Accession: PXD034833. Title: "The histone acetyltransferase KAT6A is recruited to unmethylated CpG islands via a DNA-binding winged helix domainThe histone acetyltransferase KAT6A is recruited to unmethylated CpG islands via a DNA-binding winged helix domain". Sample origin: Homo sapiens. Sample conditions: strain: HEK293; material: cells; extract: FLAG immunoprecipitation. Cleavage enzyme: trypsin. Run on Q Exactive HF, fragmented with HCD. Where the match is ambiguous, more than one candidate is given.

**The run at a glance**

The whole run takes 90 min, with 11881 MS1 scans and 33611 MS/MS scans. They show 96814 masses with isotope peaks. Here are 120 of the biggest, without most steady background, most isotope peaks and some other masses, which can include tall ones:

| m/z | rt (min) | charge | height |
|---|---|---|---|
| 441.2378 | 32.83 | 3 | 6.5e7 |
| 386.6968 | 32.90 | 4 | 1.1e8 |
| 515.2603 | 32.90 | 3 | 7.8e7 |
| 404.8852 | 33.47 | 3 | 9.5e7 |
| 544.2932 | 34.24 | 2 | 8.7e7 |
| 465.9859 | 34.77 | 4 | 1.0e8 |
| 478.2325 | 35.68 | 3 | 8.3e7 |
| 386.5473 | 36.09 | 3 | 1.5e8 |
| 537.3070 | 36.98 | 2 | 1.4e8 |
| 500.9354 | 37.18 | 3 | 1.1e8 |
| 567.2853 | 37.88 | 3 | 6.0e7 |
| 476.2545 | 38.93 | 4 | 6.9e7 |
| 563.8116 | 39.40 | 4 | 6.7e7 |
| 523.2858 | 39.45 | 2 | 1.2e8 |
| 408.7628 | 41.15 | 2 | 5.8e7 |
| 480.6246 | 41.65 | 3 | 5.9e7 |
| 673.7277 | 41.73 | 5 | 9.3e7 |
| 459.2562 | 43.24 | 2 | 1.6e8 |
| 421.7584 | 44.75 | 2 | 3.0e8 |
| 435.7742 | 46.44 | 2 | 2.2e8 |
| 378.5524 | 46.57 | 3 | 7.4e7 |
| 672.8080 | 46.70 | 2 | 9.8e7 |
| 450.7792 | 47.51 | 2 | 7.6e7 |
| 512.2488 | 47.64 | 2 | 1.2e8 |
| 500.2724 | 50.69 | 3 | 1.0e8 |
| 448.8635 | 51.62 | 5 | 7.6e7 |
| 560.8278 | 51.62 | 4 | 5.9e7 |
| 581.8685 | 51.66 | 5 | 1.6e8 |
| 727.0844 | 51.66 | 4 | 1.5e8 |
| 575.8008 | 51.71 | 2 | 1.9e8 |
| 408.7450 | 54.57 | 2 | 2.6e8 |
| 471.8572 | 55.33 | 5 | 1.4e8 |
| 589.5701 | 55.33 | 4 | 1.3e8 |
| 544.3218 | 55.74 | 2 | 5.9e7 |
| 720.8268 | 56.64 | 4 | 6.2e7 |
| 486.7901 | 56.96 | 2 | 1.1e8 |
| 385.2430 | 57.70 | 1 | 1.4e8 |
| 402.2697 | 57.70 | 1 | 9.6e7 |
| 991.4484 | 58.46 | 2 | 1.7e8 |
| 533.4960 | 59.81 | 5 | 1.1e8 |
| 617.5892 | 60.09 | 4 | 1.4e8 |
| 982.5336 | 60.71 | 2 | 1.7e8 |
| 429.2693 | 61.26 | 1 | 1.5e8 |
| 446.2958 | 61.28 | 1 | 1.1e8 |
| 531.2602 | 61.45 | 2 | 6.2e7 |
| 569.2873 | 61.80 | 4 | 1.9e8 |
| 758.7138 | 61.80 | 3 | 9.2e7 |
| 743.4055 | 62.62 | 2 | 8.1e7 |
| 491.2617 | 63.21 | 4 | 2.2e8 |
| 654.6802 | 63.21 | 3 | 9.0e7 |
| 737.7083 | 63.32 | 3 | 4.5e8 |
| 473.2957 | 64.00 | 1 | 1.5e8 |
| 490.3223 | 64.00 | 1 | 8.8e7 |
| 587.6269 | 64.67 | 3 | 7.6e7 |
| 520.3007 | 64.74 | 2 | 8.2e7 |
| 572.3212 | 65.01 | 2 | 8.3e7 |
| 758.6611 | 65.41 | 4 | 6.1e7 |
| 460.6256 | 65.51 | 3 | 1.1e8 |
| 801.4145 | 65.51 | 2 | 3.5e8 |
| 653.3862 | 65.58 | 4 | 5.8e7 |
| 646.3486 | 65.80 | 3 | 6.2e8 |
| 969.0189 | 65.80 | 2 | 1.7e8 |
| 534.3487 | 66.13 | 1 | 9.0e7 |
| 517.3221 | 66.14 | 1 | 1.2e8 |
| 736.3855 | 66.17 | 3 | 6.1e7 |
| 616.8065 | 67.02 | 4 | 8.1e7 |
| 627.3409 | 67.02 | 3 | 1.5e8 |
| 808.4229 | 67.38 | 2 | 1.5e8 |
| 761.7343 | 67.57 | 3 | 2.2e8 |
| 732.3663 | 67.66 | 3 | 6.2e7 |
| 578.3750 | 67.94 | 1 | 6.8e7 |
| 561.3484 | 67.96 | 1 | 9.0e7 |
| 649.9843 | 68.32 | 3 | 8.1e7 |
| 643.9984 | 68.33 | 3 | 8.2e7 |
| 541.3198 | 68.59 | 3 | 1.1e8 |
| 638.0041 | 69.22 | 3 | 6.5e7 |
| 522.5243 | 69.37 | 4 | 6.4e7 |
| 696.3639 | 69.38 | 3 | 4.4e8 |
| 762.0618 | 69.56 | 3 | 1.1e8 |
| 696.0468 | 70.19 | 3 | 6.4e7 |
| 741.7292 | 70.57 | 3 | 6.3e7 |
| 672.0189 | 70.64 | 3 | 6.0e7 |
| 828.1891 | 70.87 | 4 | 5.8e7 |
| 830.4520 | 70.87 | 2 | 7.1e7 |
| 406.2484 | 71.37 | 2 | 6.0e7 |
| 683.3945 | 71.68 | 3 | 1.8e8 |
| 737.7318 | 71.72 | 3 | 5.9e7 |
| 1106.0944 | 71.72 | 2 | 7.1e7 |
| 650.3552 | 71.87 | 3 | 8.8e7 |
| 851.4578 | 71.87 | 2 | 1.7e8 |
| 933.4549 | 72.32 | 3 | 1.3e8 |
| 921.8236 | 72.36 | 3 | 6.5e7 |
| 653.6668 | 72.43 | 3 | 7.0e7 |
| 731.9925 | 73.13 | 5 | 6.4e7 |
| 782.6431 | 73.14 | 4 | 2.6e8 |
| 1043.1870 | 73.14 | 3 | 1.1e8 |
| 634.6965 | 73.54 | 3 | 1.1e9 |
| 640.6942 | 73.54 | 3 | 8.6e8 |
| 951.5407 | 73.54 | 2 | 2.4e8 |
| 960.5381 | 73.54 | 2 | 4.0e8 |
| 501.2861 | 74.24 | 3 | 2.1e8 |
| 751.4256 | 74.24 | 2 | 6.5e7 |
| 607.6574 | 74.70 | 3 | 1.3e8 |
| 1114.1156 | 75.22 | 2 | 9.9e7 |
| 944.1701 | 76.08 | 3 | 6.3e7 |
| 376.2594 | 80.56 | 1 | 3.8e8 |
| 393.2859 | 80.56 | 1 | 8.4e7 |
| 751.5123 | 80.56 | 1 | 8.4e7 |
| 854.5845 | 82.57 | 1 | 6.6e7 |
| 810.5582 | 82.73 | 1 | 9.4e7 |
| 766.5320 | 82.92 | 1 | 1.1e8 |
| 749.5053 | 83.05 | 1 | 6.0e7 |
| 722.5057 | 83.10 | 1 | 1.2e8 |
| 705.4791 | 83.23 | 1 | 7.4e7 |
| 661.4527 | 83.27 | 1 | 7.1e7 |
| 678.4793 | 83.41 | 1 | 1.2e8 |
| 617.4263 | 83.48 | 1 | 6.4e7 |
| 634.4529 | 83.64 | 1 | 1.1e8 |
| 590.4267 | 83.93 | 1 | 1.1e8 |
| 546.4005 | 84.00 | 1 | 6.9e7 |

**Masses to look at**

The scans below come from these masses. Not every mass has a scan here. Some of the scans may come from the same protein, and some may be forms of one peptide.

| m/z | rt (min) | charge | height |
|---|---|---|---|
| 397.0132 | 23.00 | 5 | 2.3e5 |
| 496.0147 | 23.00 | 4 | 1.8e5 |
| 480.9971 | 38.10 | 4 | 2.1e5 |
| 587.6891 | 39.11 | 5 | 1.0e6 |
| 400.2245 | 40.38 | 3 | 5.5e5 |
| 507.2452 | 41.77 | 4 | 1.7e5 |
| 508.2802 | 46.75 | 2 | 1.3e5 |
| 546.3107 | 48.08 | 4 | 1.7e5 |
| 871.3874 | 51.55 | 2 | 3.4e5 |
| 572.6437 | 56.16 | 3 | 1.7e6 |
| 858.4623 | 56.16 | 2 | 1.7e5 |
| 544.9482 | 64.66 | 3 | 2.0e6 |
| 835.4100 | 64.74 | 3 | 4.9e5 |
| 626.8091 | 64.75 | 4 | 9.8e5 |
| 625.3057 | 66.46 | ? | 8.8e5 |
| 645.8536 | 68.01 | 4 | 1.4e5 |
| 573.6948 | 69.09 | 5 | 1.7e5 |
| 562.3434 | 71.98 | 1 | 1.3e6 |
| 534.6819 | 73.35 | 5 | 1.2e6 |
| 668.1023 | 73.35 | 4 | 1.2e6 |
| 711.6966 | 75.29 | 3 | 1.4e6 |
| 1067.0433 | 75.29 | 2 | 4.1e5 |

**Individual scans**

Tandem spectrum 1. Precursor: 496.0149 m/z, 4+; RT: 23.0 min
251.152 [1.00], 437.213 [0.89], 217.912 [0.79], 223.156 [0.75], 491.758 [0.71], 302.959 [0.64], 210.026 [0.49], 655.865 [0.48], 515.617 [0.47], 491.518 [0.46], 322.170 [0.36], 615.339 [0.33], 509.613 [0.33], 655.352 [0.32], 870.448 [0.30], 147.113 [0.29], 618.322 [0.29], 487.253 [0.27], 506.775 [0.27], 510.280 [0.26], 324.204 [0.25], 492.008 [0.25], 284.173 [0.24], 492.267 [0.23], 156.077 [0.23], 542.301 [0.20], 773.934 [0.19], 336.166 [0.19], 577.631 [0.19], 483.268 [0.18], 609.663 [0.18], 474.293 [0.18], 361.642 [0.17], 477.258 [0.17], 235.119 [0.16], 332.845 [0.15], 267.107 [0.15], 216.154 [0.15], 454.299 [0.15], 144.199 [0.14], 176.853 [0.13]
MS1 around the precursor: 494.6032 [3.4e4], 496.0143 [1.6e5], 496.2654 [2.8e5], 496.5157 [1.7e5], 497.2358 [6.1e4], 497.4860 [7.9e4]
Possible sequences: {"HLGEPHGKGVVSQNKEHK": 0.99}
Source protein: Elongin-A (ELOA, Q14241)
Annotated peaks:
m/z 147.113: y1
m/z 223.156: a2
m/z 235.119: int PH
m/z 251.152: b2
m/z 267.107: int EH
m/z 284.173: y2
m/z 336.166: b6^2
m/z 437.213: b4
m/z 477.258: int PHGKG
m/z 483.268: y13^3
m/z 491.518: parent-H2O^4
m/z 491.758: parent-NH3^4
m/z 492.008: parent-NH3^4 13C
m/z 506.775: b10^2
m/z 515.617: y14^3
m/z 577.631: y16^3
m/z 615.339: y17^3
m/z 655.352: y5
m/z 655.865: y12^2
m/z 870.448: y7

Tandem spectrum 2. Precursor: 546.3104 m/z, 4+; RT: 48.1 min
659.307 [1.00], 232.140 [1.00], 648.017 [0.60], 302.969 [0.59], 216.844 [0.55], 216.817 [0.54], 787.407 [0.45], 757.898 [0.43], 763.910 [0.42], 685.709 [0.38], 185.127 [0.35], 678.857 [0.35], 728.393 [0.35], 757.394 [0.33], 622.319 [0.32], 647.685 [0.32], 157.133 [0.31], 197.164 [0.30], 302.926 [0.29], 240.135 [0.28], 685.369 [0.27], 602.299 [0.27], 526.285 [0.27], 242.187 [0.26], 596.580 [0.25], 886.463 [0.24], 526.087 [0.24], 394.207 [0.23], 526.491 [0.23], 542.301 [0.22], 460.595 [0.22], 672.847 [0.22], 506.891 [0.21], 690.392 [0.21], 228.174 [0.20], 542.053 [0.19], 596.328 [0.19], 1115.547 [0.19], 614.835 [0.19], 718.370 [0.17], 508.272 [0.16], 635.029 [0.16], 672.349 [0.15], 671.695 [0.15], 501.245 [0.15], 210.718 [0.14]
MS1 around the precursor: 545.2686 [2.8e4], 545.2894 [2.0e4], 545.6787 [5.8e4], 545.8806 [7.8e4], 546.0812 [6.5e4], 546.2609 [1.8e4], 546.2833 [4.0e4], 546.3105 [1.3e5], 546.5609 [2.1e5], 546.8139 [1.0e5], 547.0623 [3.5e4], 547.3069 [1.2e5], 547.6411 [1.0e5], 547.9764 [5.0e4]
Possible sequences: {"KLAVEKGIDLTQVKGTGPDGR": 0.99}
Source protein: Dihydrolipoyllysine-residue acetyltransferase component of pyruvate dehydrogenase complex, mitochondrial (DLAT, P10515)
Annotated peaks:
m/z 232.140: y2
m/z 242.187: b2
m/z 394.207: y8^2
m/z 501.245: y5
m/z 542.053: parent-NH3^4
m/z 542.301: parent-NH3^4 13C
m/z 602.299: y6
m/z 614.835: y12^2
m/z 647.685: y19^3
m/z 648.017: y19^3 13C
m/z 659.307: y7
m/z 672.349: y13^2
m/z 672.847: y13^2 13C
m/z 685.369: y20^3
m/z 685.709: y20^3 13C
m/z 757.394: y15^2
m/z 757.898: y15^2 13C
m/z 787.407: y8
m/z 886.463: y9

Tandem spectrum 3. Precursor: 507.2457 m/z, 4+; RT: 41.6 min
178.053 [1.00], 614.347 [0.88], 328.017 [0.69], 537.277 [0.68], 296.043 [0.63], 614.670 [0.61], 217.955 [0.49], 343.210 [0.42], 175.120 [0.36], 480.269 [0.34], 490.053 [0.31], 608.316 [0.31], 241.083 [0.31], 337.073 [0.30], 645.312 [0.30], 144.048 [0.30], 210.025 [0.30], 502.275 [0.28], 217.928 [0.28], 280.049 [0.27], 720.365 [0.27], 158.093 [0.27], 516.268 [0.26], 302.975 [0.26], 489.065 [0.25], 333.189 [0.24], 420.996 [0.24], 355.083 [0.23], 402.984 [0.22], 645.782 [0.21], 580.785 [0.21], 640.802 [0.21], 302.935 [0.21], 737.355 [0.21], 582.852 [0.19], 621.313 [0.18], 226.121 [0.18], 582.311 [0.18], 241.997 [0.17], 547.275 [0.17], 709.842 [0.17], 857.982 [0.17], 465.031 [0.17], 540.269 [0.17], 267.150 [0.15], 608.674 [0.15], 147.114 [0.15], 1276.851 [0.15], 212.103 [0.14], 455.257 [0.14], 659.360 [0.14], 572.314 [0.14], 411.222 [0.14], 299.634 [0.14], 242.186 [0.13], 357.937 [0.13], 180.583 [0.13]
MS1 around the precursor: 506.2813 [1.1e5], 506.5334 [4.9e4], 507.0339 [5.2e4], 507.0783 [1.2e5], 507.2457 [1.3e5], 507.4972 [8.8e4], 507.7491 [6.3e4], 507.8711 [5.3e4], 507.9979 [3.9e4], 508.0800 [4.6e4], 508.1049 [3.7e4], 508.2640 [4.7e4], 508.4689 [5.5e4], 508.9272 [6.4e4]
Possible sequences: {"RKAFSSPQEEEEAGFTGR": 0.90}
Source protein: Elongin-A (ELOA, Q14241)
Annotated peaks:
m/z 158.093: y1-NH3
m/z 175.120: y1
m/z 333.189: y3
m/z 516.268: b9^2
m/z 537.277: y5
m/z 580.785: b10^2
m/z 608.316: y6
m/z 645.312: b11^2
m/z 659.360: b6-H2O
m/z 709.842: b12^2
m/z 737.355: y7

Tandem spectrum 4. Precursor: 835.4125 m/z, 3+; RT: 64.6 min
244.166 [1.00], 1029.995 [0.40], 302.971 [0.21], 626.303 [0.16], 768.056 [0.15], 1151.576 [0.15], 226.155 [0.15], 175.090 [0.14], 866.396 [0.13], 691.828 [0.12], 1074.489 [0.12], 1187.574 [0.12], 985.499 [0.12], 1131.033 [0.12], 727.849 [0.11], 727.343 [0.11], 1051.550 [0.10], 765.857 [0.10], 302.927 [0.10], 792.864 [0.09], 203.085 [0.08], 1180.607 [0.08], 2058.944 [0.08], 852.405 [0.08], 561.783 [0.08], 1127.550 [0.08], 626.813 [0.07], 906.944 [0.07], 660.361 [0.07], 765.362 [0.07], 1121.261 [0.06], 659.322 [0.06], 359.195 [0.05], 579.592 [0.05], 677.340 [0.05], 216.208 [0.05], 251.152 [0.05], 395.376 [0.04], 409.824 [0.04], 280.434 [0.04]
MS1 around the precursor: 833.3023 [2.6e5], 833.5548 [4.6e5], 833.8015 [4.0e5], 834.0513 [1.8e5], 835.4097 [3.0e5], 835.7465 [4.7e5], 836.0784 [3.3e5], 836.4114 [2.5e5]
Possible sequences: {"MAPSAEERTTIHEMFLSTLDPK": 0.90}
Source protein: Acyl-coenzyme A thioesterase 9, mitochondrial (ACOT9, Q9Y305)
Annotated peaks:
m/z 175.090: a2
m/z 203.085: b2
m/z 226.155: y2-H2O
m/z 244.166: y2
m/z 251.152: int IH
m/z 359.195: y3
m/z 660.361: y6
m/z 727.343: b13^2
m/z 727.849: b13^2 13C
m/z 768.056: y20^3
m/z 792.864: b14^2
m/z 866.396: b15^2
m/z 1051.550: y9
m/z 1074.489: b10
m/z 1131.033: b20^2
m/z 1151.576: y20^2
m/z 1187.574: b11

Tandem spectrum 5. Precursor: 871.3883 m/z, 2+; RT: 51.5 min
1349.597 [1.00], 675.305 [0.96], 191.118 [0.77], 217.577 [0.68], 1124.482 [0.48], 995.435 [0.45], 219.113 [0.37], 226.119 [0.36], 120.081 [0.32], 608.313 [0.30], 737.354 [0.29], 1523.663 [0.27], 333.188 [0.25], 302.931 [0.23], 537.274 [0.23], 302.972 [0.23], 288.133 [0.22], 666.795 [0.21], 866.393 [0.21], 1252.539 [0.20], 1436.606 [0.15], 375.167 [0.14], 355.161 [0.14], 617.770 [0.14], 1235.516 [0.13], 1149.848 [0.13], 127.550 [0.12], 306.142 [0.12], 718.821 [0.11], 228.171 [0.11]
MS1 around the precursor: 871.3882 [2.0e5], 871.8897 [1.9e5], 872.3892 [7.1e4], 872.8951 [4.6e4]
Relative to scan 3, this peptide measures about 284.19 Da lighter. The peaks in common include scan 3's y3, y5, y6 and y7.
Possible sequences: {"AFSSPQEEEEAGFTGR": 0.99}
Source protein: Elongin-A (ELOA, Q14241)
Annotated peaks:
m/z 120.081: imm(F)
m/z 191.118: a2
m/z 219.113: b2
m/z 226.119: int PQ
m/z 288.133: b3-H2O
m/z 306.142: b3
m/z 333.188: y3
m/z 355.161: int PQE
m/z 375.167: b4-H2O
m/z 537.274: y5
m/z 608.313: y6
m/z 617.770: y11-H2O^2
m/z 666.795: y12-NH3^2
m/z 675.305: y12^2
m/z 718.821: y13^2
m/z 737.354: y7
m/z 866.393: y8
m/z 995.435: y9
m/z 1124.482: y10
m/z 1235.516: y11-NH3
m/z 1252.539: y11
m/z 1349.597: y12
m/z 1436.606: y13
m/z 1523.663: y14

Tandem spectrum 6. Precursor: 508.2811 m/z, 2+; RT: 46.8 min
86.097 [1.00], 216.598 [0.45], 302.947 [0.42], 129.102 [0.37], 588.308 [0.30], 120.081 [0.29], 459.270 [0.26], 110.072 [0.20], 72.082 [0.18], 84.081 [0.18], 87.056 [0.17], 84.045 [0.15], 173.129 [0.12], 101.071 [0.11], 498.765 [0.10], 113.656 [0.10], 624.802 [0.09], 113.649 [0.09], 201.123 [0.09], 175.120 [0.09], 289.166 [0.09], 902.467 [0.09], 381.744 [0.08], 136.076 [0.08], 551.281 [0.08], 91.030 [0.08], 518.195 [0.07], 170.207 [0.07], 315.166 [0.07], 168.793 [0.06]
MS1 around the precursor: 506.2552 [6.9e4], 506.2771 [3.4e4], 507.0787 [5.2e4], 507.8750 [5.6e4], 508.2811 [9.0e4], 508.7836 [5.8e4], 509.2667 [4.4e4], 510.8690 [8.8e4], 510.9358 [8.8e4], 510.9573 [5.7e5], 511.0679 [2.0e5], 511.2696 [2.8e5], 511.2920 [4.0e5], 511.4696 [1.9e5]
Possible sequences: {"LSNLEGLGGR": 0.99}
Source protein: Chondroitin sulfate glucuronyltransferase (CHPF2, Q9P2E5)
Annotated peaks:
m/z 84.045: imm(E-H2O)
m/z 86.097: imm(L/I)
m/z 87.056: imm(N)
m/z 173.129: a2
m/z 175.120: y1
m/z 201.123: b2
m/z 289.166: y3
m/z 315.166: b3
m/z 459.270: y5
m/z 588.308: y6
m/z 902.467: y9

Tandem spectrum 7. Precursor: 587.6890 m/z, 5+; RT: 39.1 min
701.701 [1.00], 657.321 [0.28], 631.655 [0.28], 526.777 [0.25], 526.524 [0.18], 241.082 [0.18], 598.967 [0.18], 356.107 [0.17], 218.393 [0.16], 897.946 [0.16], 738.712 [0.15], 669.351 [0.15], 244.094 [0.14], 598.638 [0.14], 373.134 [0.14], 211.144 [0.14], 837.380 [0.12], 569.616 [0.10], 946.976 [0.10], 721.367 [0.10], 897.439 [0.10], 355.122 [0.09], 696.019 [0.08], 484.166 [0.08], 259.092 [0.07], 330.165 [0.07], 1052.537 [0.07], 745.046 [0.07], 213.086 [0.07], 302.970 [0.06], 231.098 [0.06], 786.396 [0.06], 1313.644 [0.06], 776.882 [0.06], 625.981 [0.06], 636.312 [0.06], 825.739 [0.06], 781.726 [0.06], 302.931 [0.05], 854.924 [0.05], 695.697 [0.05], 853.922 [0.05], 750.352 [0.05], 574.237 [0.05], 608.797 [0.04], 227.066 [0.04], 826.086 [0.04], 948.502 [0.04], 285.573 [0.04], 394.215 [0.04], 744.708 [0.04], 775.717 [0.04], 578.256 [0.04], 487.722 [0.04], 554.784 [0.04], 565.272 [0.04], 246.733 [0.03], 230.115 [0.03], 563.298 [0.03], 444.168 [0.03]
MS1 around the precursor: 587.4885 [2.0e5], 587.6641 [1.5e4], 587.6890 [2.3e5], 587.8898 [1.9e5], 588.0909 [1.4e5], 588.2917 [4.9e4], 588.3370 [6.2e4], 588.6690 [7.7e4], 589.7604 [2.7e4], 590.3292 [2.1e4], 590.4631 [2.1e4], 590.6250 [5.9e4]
Possible sequences: {"SLEEDQEPIVSHQKPGKGHSNAFQDR via the M+1 peak": 0.98}
Source protein: Elongin-A (ELOA, Q14241)
Annotated peaks:
m/z 211.144: int PI
m/z 231.098: int EE-CO
m/z 241.082: int EE-H2O
m/z 244.094: int DQ
m/z 259.092: int EE
m/z 330.165: b3
m/z 355.122: int EDQ-H2O
m/z 373.134: int EDQ
m/z 487.722: y8^2
m/z 565.272: y4
m/z 569.616: y15^3
m/z 574.237: b5
m/z 598.638: y16^3
m/z 598.967: y16^3 13C
m/z 608.797: y11^2
m/z 631.655: y17^3
m/z 636.312: y5
m/z 657.321: y12^2
m/z 669.351: y18^3
m/z 701.701: y19^3
m/z 721.367: y13^2
m/z 744.708: y20^3
m/z 745.046: y20^3 13C
m/z 750.352: y6
m/z 776.882: y14-NH3^2
m/z 825.739: y22^3
m/z 837.380: y7
m/z 853.922: y15^2
m/z 897.439: y16^2
m/z 897.946: y16^2 13C
m/z 946.976: y17^2
m/z 1313.644: y12

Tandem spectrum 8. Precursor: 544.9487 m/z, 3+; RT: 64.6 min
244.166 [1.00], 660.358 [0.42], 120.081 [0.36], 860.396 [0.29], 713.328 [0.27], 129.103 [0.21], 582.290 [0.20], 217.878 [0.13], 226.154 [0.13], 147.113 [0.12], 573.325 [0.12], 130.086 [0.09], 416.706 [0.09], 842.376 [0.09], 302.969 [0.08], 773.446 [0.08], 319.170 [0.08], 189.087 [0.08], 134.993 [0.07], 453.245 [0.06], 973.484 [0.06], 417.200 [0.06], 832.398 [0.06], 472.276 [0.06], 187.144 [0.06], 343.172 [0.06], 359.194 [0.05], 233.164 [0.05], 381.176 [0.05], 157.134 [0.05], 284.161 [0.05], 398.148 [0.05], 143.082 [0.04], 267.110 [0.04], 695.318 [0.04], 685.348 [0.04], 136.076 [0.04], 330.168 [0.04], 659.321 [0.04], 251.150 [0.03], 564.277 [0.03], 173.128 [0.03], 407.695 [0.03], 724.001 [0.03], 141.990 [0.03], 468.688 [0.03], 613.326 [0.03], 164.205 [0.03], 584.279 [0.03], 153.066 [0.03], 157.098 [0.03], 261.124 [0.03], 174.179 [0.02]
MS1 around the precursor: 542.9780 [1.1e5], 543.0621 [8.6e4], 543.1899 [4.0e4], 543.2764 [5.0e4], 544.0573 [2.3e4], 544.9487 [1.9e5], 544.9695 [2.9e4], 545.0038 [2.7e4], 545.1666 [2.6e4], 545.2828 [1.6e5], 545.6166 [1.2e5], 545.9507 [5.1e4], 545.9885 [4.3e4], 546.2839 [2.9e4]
Relative to scan 4, the neutral mass is about 871.39 Da lighter. The peaks in common include that scan's y2, y3 and y6.
Possible sequences: {"TTIHEMFLSTLDPK": 0.99}
Source protein: Acyl-coenzyme A thioesterase 9, mitochondrial (ACOT9, Q9Y305)
Annotated peaks:
m/z 120.081: imm(F)
m/z 129.103: y1-H2O
m/z 130.086: y1-NH3
m/z 147.113: y1
m/z 189.087: int ST
m/z 226.154: y2-H2O
m/z 244.166: y2
m/z 251.150: int IH
m/z 267.110: int HE
m/z 330.168: int TLD
m/z 359.194: y3
m/z 398.148: int HEM
m/z 417.200: int STLD
m/z 453.245: b4
m/z 472.276: y4
m/z 564.277: b5-H2O
m/z 573.325: y5
m/z 582.290: b5
m/z 659.321: y11^2
m/z 660.358: y6
m/z 695.318: b6-H2O
m/z 713.328: b6
m/z 773.446: y7
m/z 832.398: a7
m/z 842.376: b7-H2O
m/z 860.396: b7
m/z 973.484: b8

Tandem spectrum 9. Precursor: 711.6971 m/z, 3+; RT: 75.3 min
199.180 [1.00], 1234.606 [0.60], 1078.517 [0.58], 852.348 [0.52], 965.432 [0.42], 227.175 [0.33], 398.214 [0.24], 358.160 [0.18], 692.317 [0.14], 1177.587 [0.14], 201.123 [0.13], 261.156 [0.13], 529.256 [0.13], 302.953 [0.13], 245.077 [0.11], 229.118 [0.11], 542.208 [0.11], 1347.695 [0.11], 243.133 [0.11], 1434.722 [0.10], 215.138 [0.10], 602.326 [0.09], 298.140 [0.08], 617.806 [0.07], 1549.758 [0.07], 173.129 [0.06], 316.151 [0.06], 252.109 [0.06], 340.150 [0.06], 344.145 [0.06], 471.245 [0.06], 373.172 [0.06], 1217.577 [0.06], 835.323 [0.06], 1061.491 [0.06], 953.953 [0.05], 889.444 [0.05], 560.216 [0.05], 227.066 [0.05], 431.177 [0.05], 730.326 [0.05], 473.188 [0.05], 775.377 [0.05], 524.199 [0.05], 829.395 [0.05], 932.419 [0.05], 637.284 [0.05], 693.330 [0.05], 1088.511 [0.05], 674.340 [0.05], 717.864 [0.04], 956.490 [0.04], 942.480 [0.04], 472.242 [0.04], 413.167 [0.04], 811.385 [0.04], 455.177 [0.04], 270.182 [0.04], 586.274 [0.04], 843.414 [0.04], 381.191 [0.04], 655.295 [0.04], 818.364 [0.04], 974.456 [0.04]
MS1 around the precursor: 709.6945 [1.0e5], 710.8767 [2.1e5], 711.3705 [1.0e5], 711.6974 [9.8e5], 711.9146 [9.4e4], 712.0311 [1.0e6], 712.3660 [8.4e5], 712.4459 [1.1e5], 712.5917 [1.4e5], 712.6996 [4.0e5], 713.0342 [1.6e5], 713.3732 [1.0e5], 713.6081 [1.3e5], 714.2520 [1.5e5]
Possible sequences: {"ILEDLDSLGVLIC[Carbamidomethyl]YMHNK": 0.99}
Source protein: Acyl-coenzyme A thioesterase 9, mitochondrial (ACOT9, Q9Y305)
Annotated peaks:
m/z 173.129: int SL-CO
m/z 199.180: a2
m/z 201.123: int SL
m/z 215.138: int LE-CO
m/z 227.066: int ED-H2O
m/z 227.175: b2
m/z 229.118: int DL
m/z 243.133: int LE
m/z 245.077: int ED
m/z 252.109: int HN
m/z 261.156: y2
m/z 270.182: int LGV
m/z 298.140: int LDS-H2O
m/z 316.151: int LDS
m/z 340.150: int LED-H2O
m/z 344.145: int DLD
m/z 358.160: int LED
m/z 373.172: int DSLG
m/z 381.191: y3-NH3
m/z 398.214: y3
m/z 431.177: int DLDS
m/z 471.245: b4
m/z 473.188: int EDLD
m/z 529.256: y4
m/z 617.806: y10^2
m/z 692.317: y5
m/z 717.864: y12^2
m/z 775.377: y13^2
m/z 835.323: y6-NH3
m/z 852.348: y6
m/z 953.953: y16^2
m/z 956.490: b9
m/z 965.432: y7
m/z 1061.491: y8-NH3
m/z 1078.517: y8
m/z 1177.587: y9
m/z 1217.577: y10-NH3
m/z 1234.606: y10
m/z 1347.695: y11
m/z 1434.722: y12
m/z 1549.758: y13

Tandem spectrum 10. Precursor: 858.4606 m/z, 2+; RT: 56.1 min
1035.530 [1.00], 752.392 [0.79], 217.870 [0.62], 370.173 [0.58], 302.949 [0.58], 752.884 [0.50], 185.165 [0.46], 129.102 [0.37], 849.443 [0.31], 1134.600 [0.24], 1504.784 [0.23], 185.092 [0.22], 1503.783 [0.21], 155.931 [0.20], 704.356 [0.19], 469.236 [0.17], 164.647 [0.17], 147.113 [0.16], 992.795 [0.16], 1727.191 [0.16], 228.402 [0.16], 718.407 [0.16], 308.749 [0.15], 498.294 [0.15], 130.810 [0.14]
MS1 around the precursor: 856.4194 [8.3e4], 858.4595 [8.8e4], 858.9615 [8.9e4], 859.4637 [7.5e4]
Possible sequences: {"VLPSNAVWMENSKLK": 0.90}
Source protein: Acyl-coenzyme A thioesterase 9, mitochondrial (ACOT9, Q9Y305)
Annotated peaks:
m/z 129.102: y1-H2O
m/z 147.113: y1
m/z 185.092: int PS
m/z 185.165: a2
m/z 370.173: int PSNA
m/z 718.407: y6
m/z 752.392: y13^2
m/z 849.443: y7
m/z 1035.530: y8
m/z 1134.600: y9
m/z 1503.783: y13
m/z 1504.784: y13 13C

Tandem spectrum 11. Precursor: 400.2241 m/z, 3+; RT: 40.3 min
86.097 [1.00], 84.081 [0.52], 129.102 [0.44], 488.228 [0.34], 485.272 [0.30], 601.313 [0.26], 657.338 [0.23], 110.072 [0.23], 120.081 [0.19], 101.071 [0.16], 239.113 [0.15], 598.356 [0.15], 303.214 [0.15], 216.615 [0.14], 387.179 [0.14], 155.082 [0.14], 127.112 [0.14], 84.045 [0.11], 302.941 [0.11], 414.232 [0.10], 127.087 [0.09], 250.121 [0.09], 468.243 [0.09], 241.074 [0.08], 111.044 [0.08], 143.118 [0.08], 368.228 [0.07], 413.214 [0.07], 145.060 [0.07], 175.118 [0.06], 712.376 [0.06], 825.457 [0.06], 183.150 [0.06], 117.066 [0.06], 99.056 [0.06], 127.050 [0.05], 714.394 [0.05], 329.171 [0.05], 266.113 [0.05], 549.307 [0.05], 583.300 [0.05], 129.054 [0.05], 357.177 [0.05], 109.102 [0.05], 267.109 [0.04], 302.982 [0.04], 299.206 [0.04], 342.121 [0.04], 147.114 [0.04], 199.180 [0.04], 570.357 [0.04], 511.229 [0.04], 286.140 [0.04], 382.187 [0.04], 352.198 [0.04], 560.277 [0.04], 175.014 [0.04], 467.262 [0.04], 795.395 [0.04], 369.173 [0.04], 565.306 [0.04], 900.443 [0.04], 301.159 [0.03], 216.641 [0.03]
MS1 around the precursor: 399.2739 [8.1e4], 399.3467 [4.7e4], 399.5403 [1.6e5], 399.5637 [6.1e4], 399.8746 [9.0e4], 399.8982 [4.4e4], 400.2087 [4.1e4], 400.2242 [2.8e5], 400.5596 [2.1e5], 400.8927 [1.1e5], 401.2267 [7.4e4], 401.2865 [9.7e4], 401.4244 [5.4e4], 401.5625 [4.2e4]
Possible sequences: {"KAVDALLTHCK": 0.99}
Source protein: Ribosomal L1 domain-containing protein 1 (RSL1D1, O76021)
Annotated peaks:
m/z 84.081: imm(K-NH3)
m/z 86.097: imm(L/I)
m/z 110.072: imm(H)
m/z 129.102: y1-H2O
m/z 147.114: y1
m/z 239.113: int TH
m/z 241.074: int HC
m/z 250.121: y2
m/z 286.140: int AVD
m/z 299.206: b3
m/z 301.159: y5^2
m/z 342.121: int THC
m/z 352.198: int LTH
m/z 357.177: int AVDA
m/z 387.179: y3
m/z 414.232: b4
m/z 467.262: b5-H2O
m/z 468.243: b5-NH3
m/z 485.272: b5
m/z 488.228: y4
m/z 570.357: a6
m/z 583.300: y5-H2O
m/z 598.356: b6
m/z 601.313: y5
m/z 714.394: y6

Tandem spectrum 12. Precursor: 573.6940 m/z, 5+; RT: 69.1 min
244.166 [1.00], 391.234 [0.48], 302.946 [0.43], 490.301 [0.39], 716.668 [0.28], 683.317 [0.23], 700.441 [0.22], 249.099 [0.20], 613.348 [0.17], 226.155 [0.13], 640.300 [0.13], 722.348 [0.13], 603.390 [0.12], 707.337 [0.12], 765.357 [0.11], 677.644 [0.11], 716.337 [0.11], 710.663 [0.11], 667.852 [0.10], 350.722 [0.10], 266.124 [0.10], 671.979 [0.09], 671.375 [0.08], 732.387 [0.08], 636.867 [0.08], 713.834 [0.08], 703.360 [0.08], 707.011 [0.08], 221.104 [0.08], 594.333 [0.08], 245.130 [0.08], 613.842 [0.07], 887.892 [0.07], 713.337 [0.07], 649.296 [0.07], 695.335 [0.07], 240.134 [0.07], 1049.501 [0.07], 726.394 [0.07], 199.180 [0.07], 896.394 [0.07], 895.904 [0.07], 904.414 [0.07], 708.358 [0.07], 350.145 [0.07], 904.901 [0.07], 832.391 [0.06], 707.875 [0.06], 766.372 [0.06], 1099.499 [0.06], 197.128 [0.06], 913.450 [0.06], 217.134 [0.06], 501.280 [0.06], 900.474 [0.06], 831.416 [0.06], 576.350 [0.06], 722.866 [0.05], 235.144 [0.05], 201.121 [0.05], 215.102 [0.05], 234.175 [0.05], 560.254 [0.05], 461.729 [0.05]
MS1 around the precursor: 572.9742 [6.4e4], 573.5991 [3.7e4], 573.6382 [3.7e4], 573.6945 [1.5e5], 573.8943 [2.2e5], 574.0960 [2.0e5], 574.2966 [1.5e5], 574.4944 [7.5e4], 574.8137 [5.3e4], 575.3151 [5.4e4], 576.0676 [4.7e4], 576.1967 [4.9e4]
Possible sequences: {"QHTTTNVFHFTFMSEKEVPLVFPK": 0.90}
Source protein: Acyl-coenzyme A thioesterase 9, mitochondrial (ACOT9, Q9Y305)
Annotated peaks:
m/z 197.128: int VP
m/z 217.134: int FP-CO
m/z 226.155: y2-H2O
m/z 244.166: y2
m/z 245.130: int FP
m/z 249.099: b2-NH3
m/z 266.124: b2
m/z 350.145: b3-NH3
m/z 350.722: y6^2
m/z 391.234: y3
m/z 490.301: y4
m/z 603.390: y5
m/z 636.867: y11^2
m/z 649.296: b11-NH3^2
m/z 683.317: b6
m/z 700.441: y6
m/z 722.348: b18^3
m/z 765.357: b7-NH3
m/z 895.904: b15-H2O^2
m/z 896.394: b15-NH3^2
m/z 904.901: b15^2

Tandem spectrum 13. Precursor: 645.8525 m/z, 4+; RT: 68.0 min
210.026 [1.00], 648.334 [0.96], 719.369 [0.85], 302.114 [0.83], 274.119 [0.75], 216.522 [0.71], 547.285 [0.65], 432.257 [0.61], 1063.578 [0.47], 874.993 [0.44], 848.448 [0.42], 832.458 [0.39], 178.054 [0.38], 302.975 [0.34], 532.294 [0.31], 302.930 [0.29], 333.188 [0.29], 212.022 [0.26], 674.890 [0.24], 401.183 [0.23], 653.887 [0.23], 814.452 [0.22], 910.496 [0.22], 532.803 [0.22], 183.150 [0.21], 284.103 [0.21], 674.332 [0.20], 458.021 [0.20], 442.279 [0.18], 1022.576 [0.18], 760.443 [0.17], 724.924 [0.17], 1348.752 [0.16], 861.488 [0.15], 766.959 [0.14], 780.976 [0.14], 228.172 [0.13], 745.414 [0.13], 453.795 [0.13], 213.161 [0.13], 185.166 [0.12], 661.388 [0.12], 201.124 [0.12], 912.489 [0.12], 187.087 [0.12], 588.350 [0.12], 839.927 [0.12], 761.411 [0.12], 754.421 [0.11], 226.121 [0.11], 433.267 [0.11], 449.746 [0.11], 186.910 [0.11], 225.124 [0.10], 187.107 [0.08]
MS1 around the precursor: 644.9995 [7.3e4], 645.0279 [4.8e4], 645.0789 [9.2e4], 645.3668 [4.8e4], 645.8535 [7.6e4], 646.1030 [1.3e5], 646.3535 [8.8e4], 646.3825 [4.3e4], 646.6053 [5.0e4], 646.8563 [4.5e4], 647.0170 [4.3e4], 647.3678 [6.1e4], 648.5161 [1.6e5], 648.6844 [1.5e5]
Possible sequences: {"DWVLNEFKHGKAPILIATDVASR": 0.90}
Source protein: Probable ATP-dependent RNA helicase DDX5 (DDX5, P17844)
Annotated peaks:
m/z 185.166: int VL-CO
m/z 213.161: int VL
m/z 274.119: a2
m/z 284.103: b2-H2O
m/z 302.114: b2
m/z 333.188: y3
m/z 401.183: b3
m/z 432.257: y4
m/z 547.285: y5
m/z 648.334: y6
m/z 719.369: y7
m/z 760.443: y21^3
m/z 814.452: y8-H2O
m/z 832.458: y8
m/z 874.993: b15^2

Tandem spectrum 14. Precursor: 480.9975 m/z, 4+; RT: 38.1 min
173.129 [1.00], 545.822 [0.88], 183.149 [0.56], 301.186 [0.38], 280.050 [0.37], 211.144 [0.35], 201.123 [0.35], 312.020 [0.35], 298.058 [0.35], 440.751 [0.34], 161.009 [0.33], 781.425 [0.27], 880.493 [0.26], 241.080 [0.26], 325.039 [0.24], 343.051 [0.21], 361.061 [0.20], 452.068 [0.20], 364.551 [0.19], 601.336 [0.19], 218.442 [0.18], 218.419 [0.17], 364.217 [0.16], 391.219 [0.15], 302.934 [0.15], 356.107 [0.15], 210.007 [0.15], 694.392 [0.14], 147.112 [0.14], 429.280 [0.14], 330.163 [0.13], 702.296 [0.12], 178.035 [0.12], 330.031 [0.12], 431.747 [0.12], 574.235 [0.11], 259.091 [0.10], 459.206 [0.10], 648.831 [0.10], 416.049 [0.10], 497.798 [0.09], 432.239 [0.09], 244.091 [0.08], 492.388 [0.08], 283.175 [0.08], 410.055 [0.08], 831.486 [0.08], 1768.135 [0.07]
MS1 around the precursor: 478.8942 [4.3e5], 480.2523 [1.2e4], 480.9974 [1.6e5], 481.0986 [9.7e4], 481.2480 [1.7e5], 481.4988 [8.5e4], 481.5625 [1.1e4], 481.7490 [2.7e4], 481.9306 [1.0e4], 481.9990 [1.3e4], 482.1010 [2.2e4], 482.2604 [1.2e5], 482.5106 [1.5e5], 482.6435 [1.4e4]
Possible sequences: {"SLEEDQEPIVSHQKPGK": 0.99}
Source protein: Elongin-A (ELOA, Q14241)
Annotated peaks:
m/z 147.112: y1
m/z 173.129: a2
m/z 183.149: int PI-CO
m/z 201.123: b2
m/z 211.144: int PI
m/z 241.080: int EE-H2O
m/z 244.091: int DQ
m/z 259.091: int EE
m/z 283.175: y3-H2O
m/z 301.186: y3
m/z 330.163: b3
m/z 364.217: y10^3
m/z 364.551: y10^3 13C
m/z 391.219: y7^2
m/z 429.280: y4
m/z 431.747: y8-H2O^2
m/z 432.239: y8-NH3^2
m/z 440.751: y8^2
m/z 459.206: b4
m/z 545.822: y10^2
m/z 574.235: b5
m/z 601.336: y11-H2O^2
m/z 694.392: y6
m/z 702.296: b6
m/z 781.425: y7
m/z 880.493: y8

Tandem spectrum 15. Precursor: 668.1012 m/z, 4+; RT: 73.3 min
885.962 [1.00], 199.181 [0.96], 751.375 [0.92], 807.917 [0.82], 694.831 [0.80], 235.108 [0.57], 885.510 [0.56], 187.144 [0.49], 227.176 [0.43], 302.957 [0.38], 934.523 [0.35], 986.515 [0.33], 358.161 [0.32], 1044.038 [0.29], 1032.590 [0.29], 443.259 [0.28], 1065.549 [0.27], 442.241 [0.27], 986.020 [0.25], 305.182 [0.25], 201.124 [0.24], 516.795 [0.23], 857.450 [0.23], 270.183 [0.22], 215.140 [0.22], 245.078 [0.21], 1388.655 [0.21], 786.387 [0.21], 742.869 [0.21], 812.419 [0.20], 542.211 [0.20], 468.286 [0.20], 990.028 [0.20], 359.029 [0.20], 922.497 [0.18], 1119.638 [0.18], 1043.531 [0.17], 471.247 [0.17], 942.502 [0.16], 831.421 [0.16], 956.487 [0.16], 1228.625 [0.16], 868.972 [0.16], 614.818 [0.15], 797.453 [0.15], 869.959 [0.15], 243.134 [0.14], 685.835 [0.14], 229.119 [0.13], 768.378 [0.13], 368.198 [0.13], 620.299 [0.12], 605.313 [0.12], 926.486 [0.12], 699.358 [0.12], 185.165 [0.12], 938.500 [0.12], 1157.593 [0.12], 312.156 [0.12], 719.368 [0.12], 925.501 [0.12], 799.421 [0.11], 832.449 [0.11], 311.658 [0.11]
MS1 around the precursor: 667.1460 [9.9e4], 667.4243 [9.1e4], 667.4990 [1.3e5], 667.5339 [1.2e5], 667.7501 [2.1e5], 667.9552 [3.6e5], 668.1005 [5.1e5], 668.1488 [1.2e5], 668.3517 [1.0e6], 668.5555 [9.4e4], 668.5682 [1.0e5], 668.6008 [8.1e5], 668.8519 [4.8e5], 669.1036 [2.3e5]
Against scan 9, this peptide measures about 536.31 Da heavier. Shared peaks include that scan's b2, b4 and b9. Moved by the same mass, divided by the ion's charge: that scan's y3 to 934.523 (y8 here), y5 to 1228.625 (y10 here), y6 to 1388.655 (y11 here), y10^2 to 885.962 (y15^2 here), y12^2 to 986.020 (y17^2 here).
Possible sequences: {"ILEDLDSLGVLIC[Carbamidomethyl]YMHNKIHSAK": 0.99}
Source protein: Acyl-coenzyme A thioesterase 9, mitochondrial (ACOT9, Q9Y305)
Annotated peaks:
m/z 199.181: a2
m/z 201.124: y2-NH3
m/z 215.140: int LE-CO
m/z 227.176: b2
m/z 229.119: int DL
m/z 243.134: int LE
m/z 245.078: int ED
m/z 270.183: int LGV
m/z 305.182: y3
m/z 358.161: int LED
m/z 442.241: y4
m/z 471.247: b4
m/z 614.818: y10^2
m/z 694.831: y11^2
m/z 699.358: b6
m/z 751.375: y12^2
m/z 768.378: b7-H2O
m/z 786.387: b7
m/z 807.917: y13^2
m/z 857.450: y14^2
m/z 885.962: y15^2
m/z 934.523: y8
m/z 942.502: y16^2
m/z 956.487: b9
m/z 986.020: y17^2
m/z 986.515: y17^2 13C
m/z 1043.531: y18^2
m/z 1044.038: y18^2 13C
m/z 1157.593: y20^2
m/z 1228.625: y10
m/z 1388.655: y11

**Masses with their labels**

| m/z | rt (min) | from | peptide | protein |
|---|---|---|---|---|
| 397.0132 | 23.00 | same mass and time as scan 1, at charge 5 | HLGEPHGKGVVSQNKEHK | ELOA |
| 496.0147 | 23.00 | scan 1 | HLGEPHGKGVVSQNKEHK | ELOA |
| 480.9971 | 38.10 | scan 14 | SLEEDQEPIVSHQKPGK | ELOA |
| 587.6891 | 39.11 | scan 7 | SLEEDQEPIVSHQKPGKGHSNAFQDR via the M+1 peak | ELOA |
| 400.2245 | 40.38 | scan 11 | KAVDALLTHCK | RSL1D1 |
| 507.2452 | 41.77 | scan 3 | RKAFSSPQEEEEAGFTGR | ELOA |
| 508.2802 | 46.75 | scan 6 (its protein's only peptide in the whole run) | LSNLEGLGGR | CHPF2 (rests on one peptide) |
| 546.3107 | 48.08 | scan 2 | KLAVEKGIDLTQVKGTGPDGR | DLAT |
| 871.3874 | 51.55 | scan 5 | AFSSPQEEEEAGFTGR | ELOA |
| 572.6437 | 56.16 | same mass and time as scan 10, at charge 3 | VLPSNAVWMENSKLK | ACOT9 |
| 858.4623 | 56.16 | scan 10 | VLPSNAVWMENSKLK | ACOT9 |
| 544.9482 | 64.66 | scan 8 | TTIHEMFLSTLDPK | ACOT9 |
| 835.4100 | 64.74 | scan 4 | MAPSAEERTTIHEMFLSTLDPK | ACOT9 |
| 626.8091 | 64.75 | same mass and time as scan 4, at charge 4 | MAPSAEERTTIHEMFLSTLDPK | ACOT9 |
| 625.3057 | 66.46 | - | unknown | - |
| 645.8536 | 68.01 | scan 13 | DWVLNEFKHGKAPILIATDVASR | DDX5 |
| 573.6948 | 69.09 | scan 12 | QHTTTNVFHFTFMSEKEVPLVFPK | ACOT9 |
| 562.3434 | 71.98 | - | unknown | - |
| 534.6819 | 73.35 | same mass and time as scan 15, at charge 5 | ILEDLDSLGVLIC[Carbamidomethyl]YMHNKIHSAK | ACOT9 |
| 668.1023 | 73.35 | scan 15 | ILEDLDSLGVLIC[Carbamidomethyl]YMHNKIHSAK | ACOT9 |
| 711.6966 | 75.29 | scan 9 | ILEDLDSLGVLIC[Carbamidomethyl]YMHNK | ACOT9 |
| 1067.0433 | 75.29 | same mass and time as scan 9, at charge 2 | ILEDLDSLGVLIC[Carbamidomethyl]YMHNK | ACOT9 |

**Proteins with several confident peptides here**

- Scans 1, 3, 5, 7 and 14: 5 peptides of Elongin-A (ELOA, Q14241). These scans cover residues 196-221, 229-246 and 511-528 of its 772 residues.
- Scans 4, 8, 9, 10, 12 and 15: 6 peptides of Acyl-coenzyme A thioesterase 9, mitochondrial (ACOT9, Q9Y305). These scans cover residues 116-138, 251-272, 280-294 and 384-407 of its 439 residues.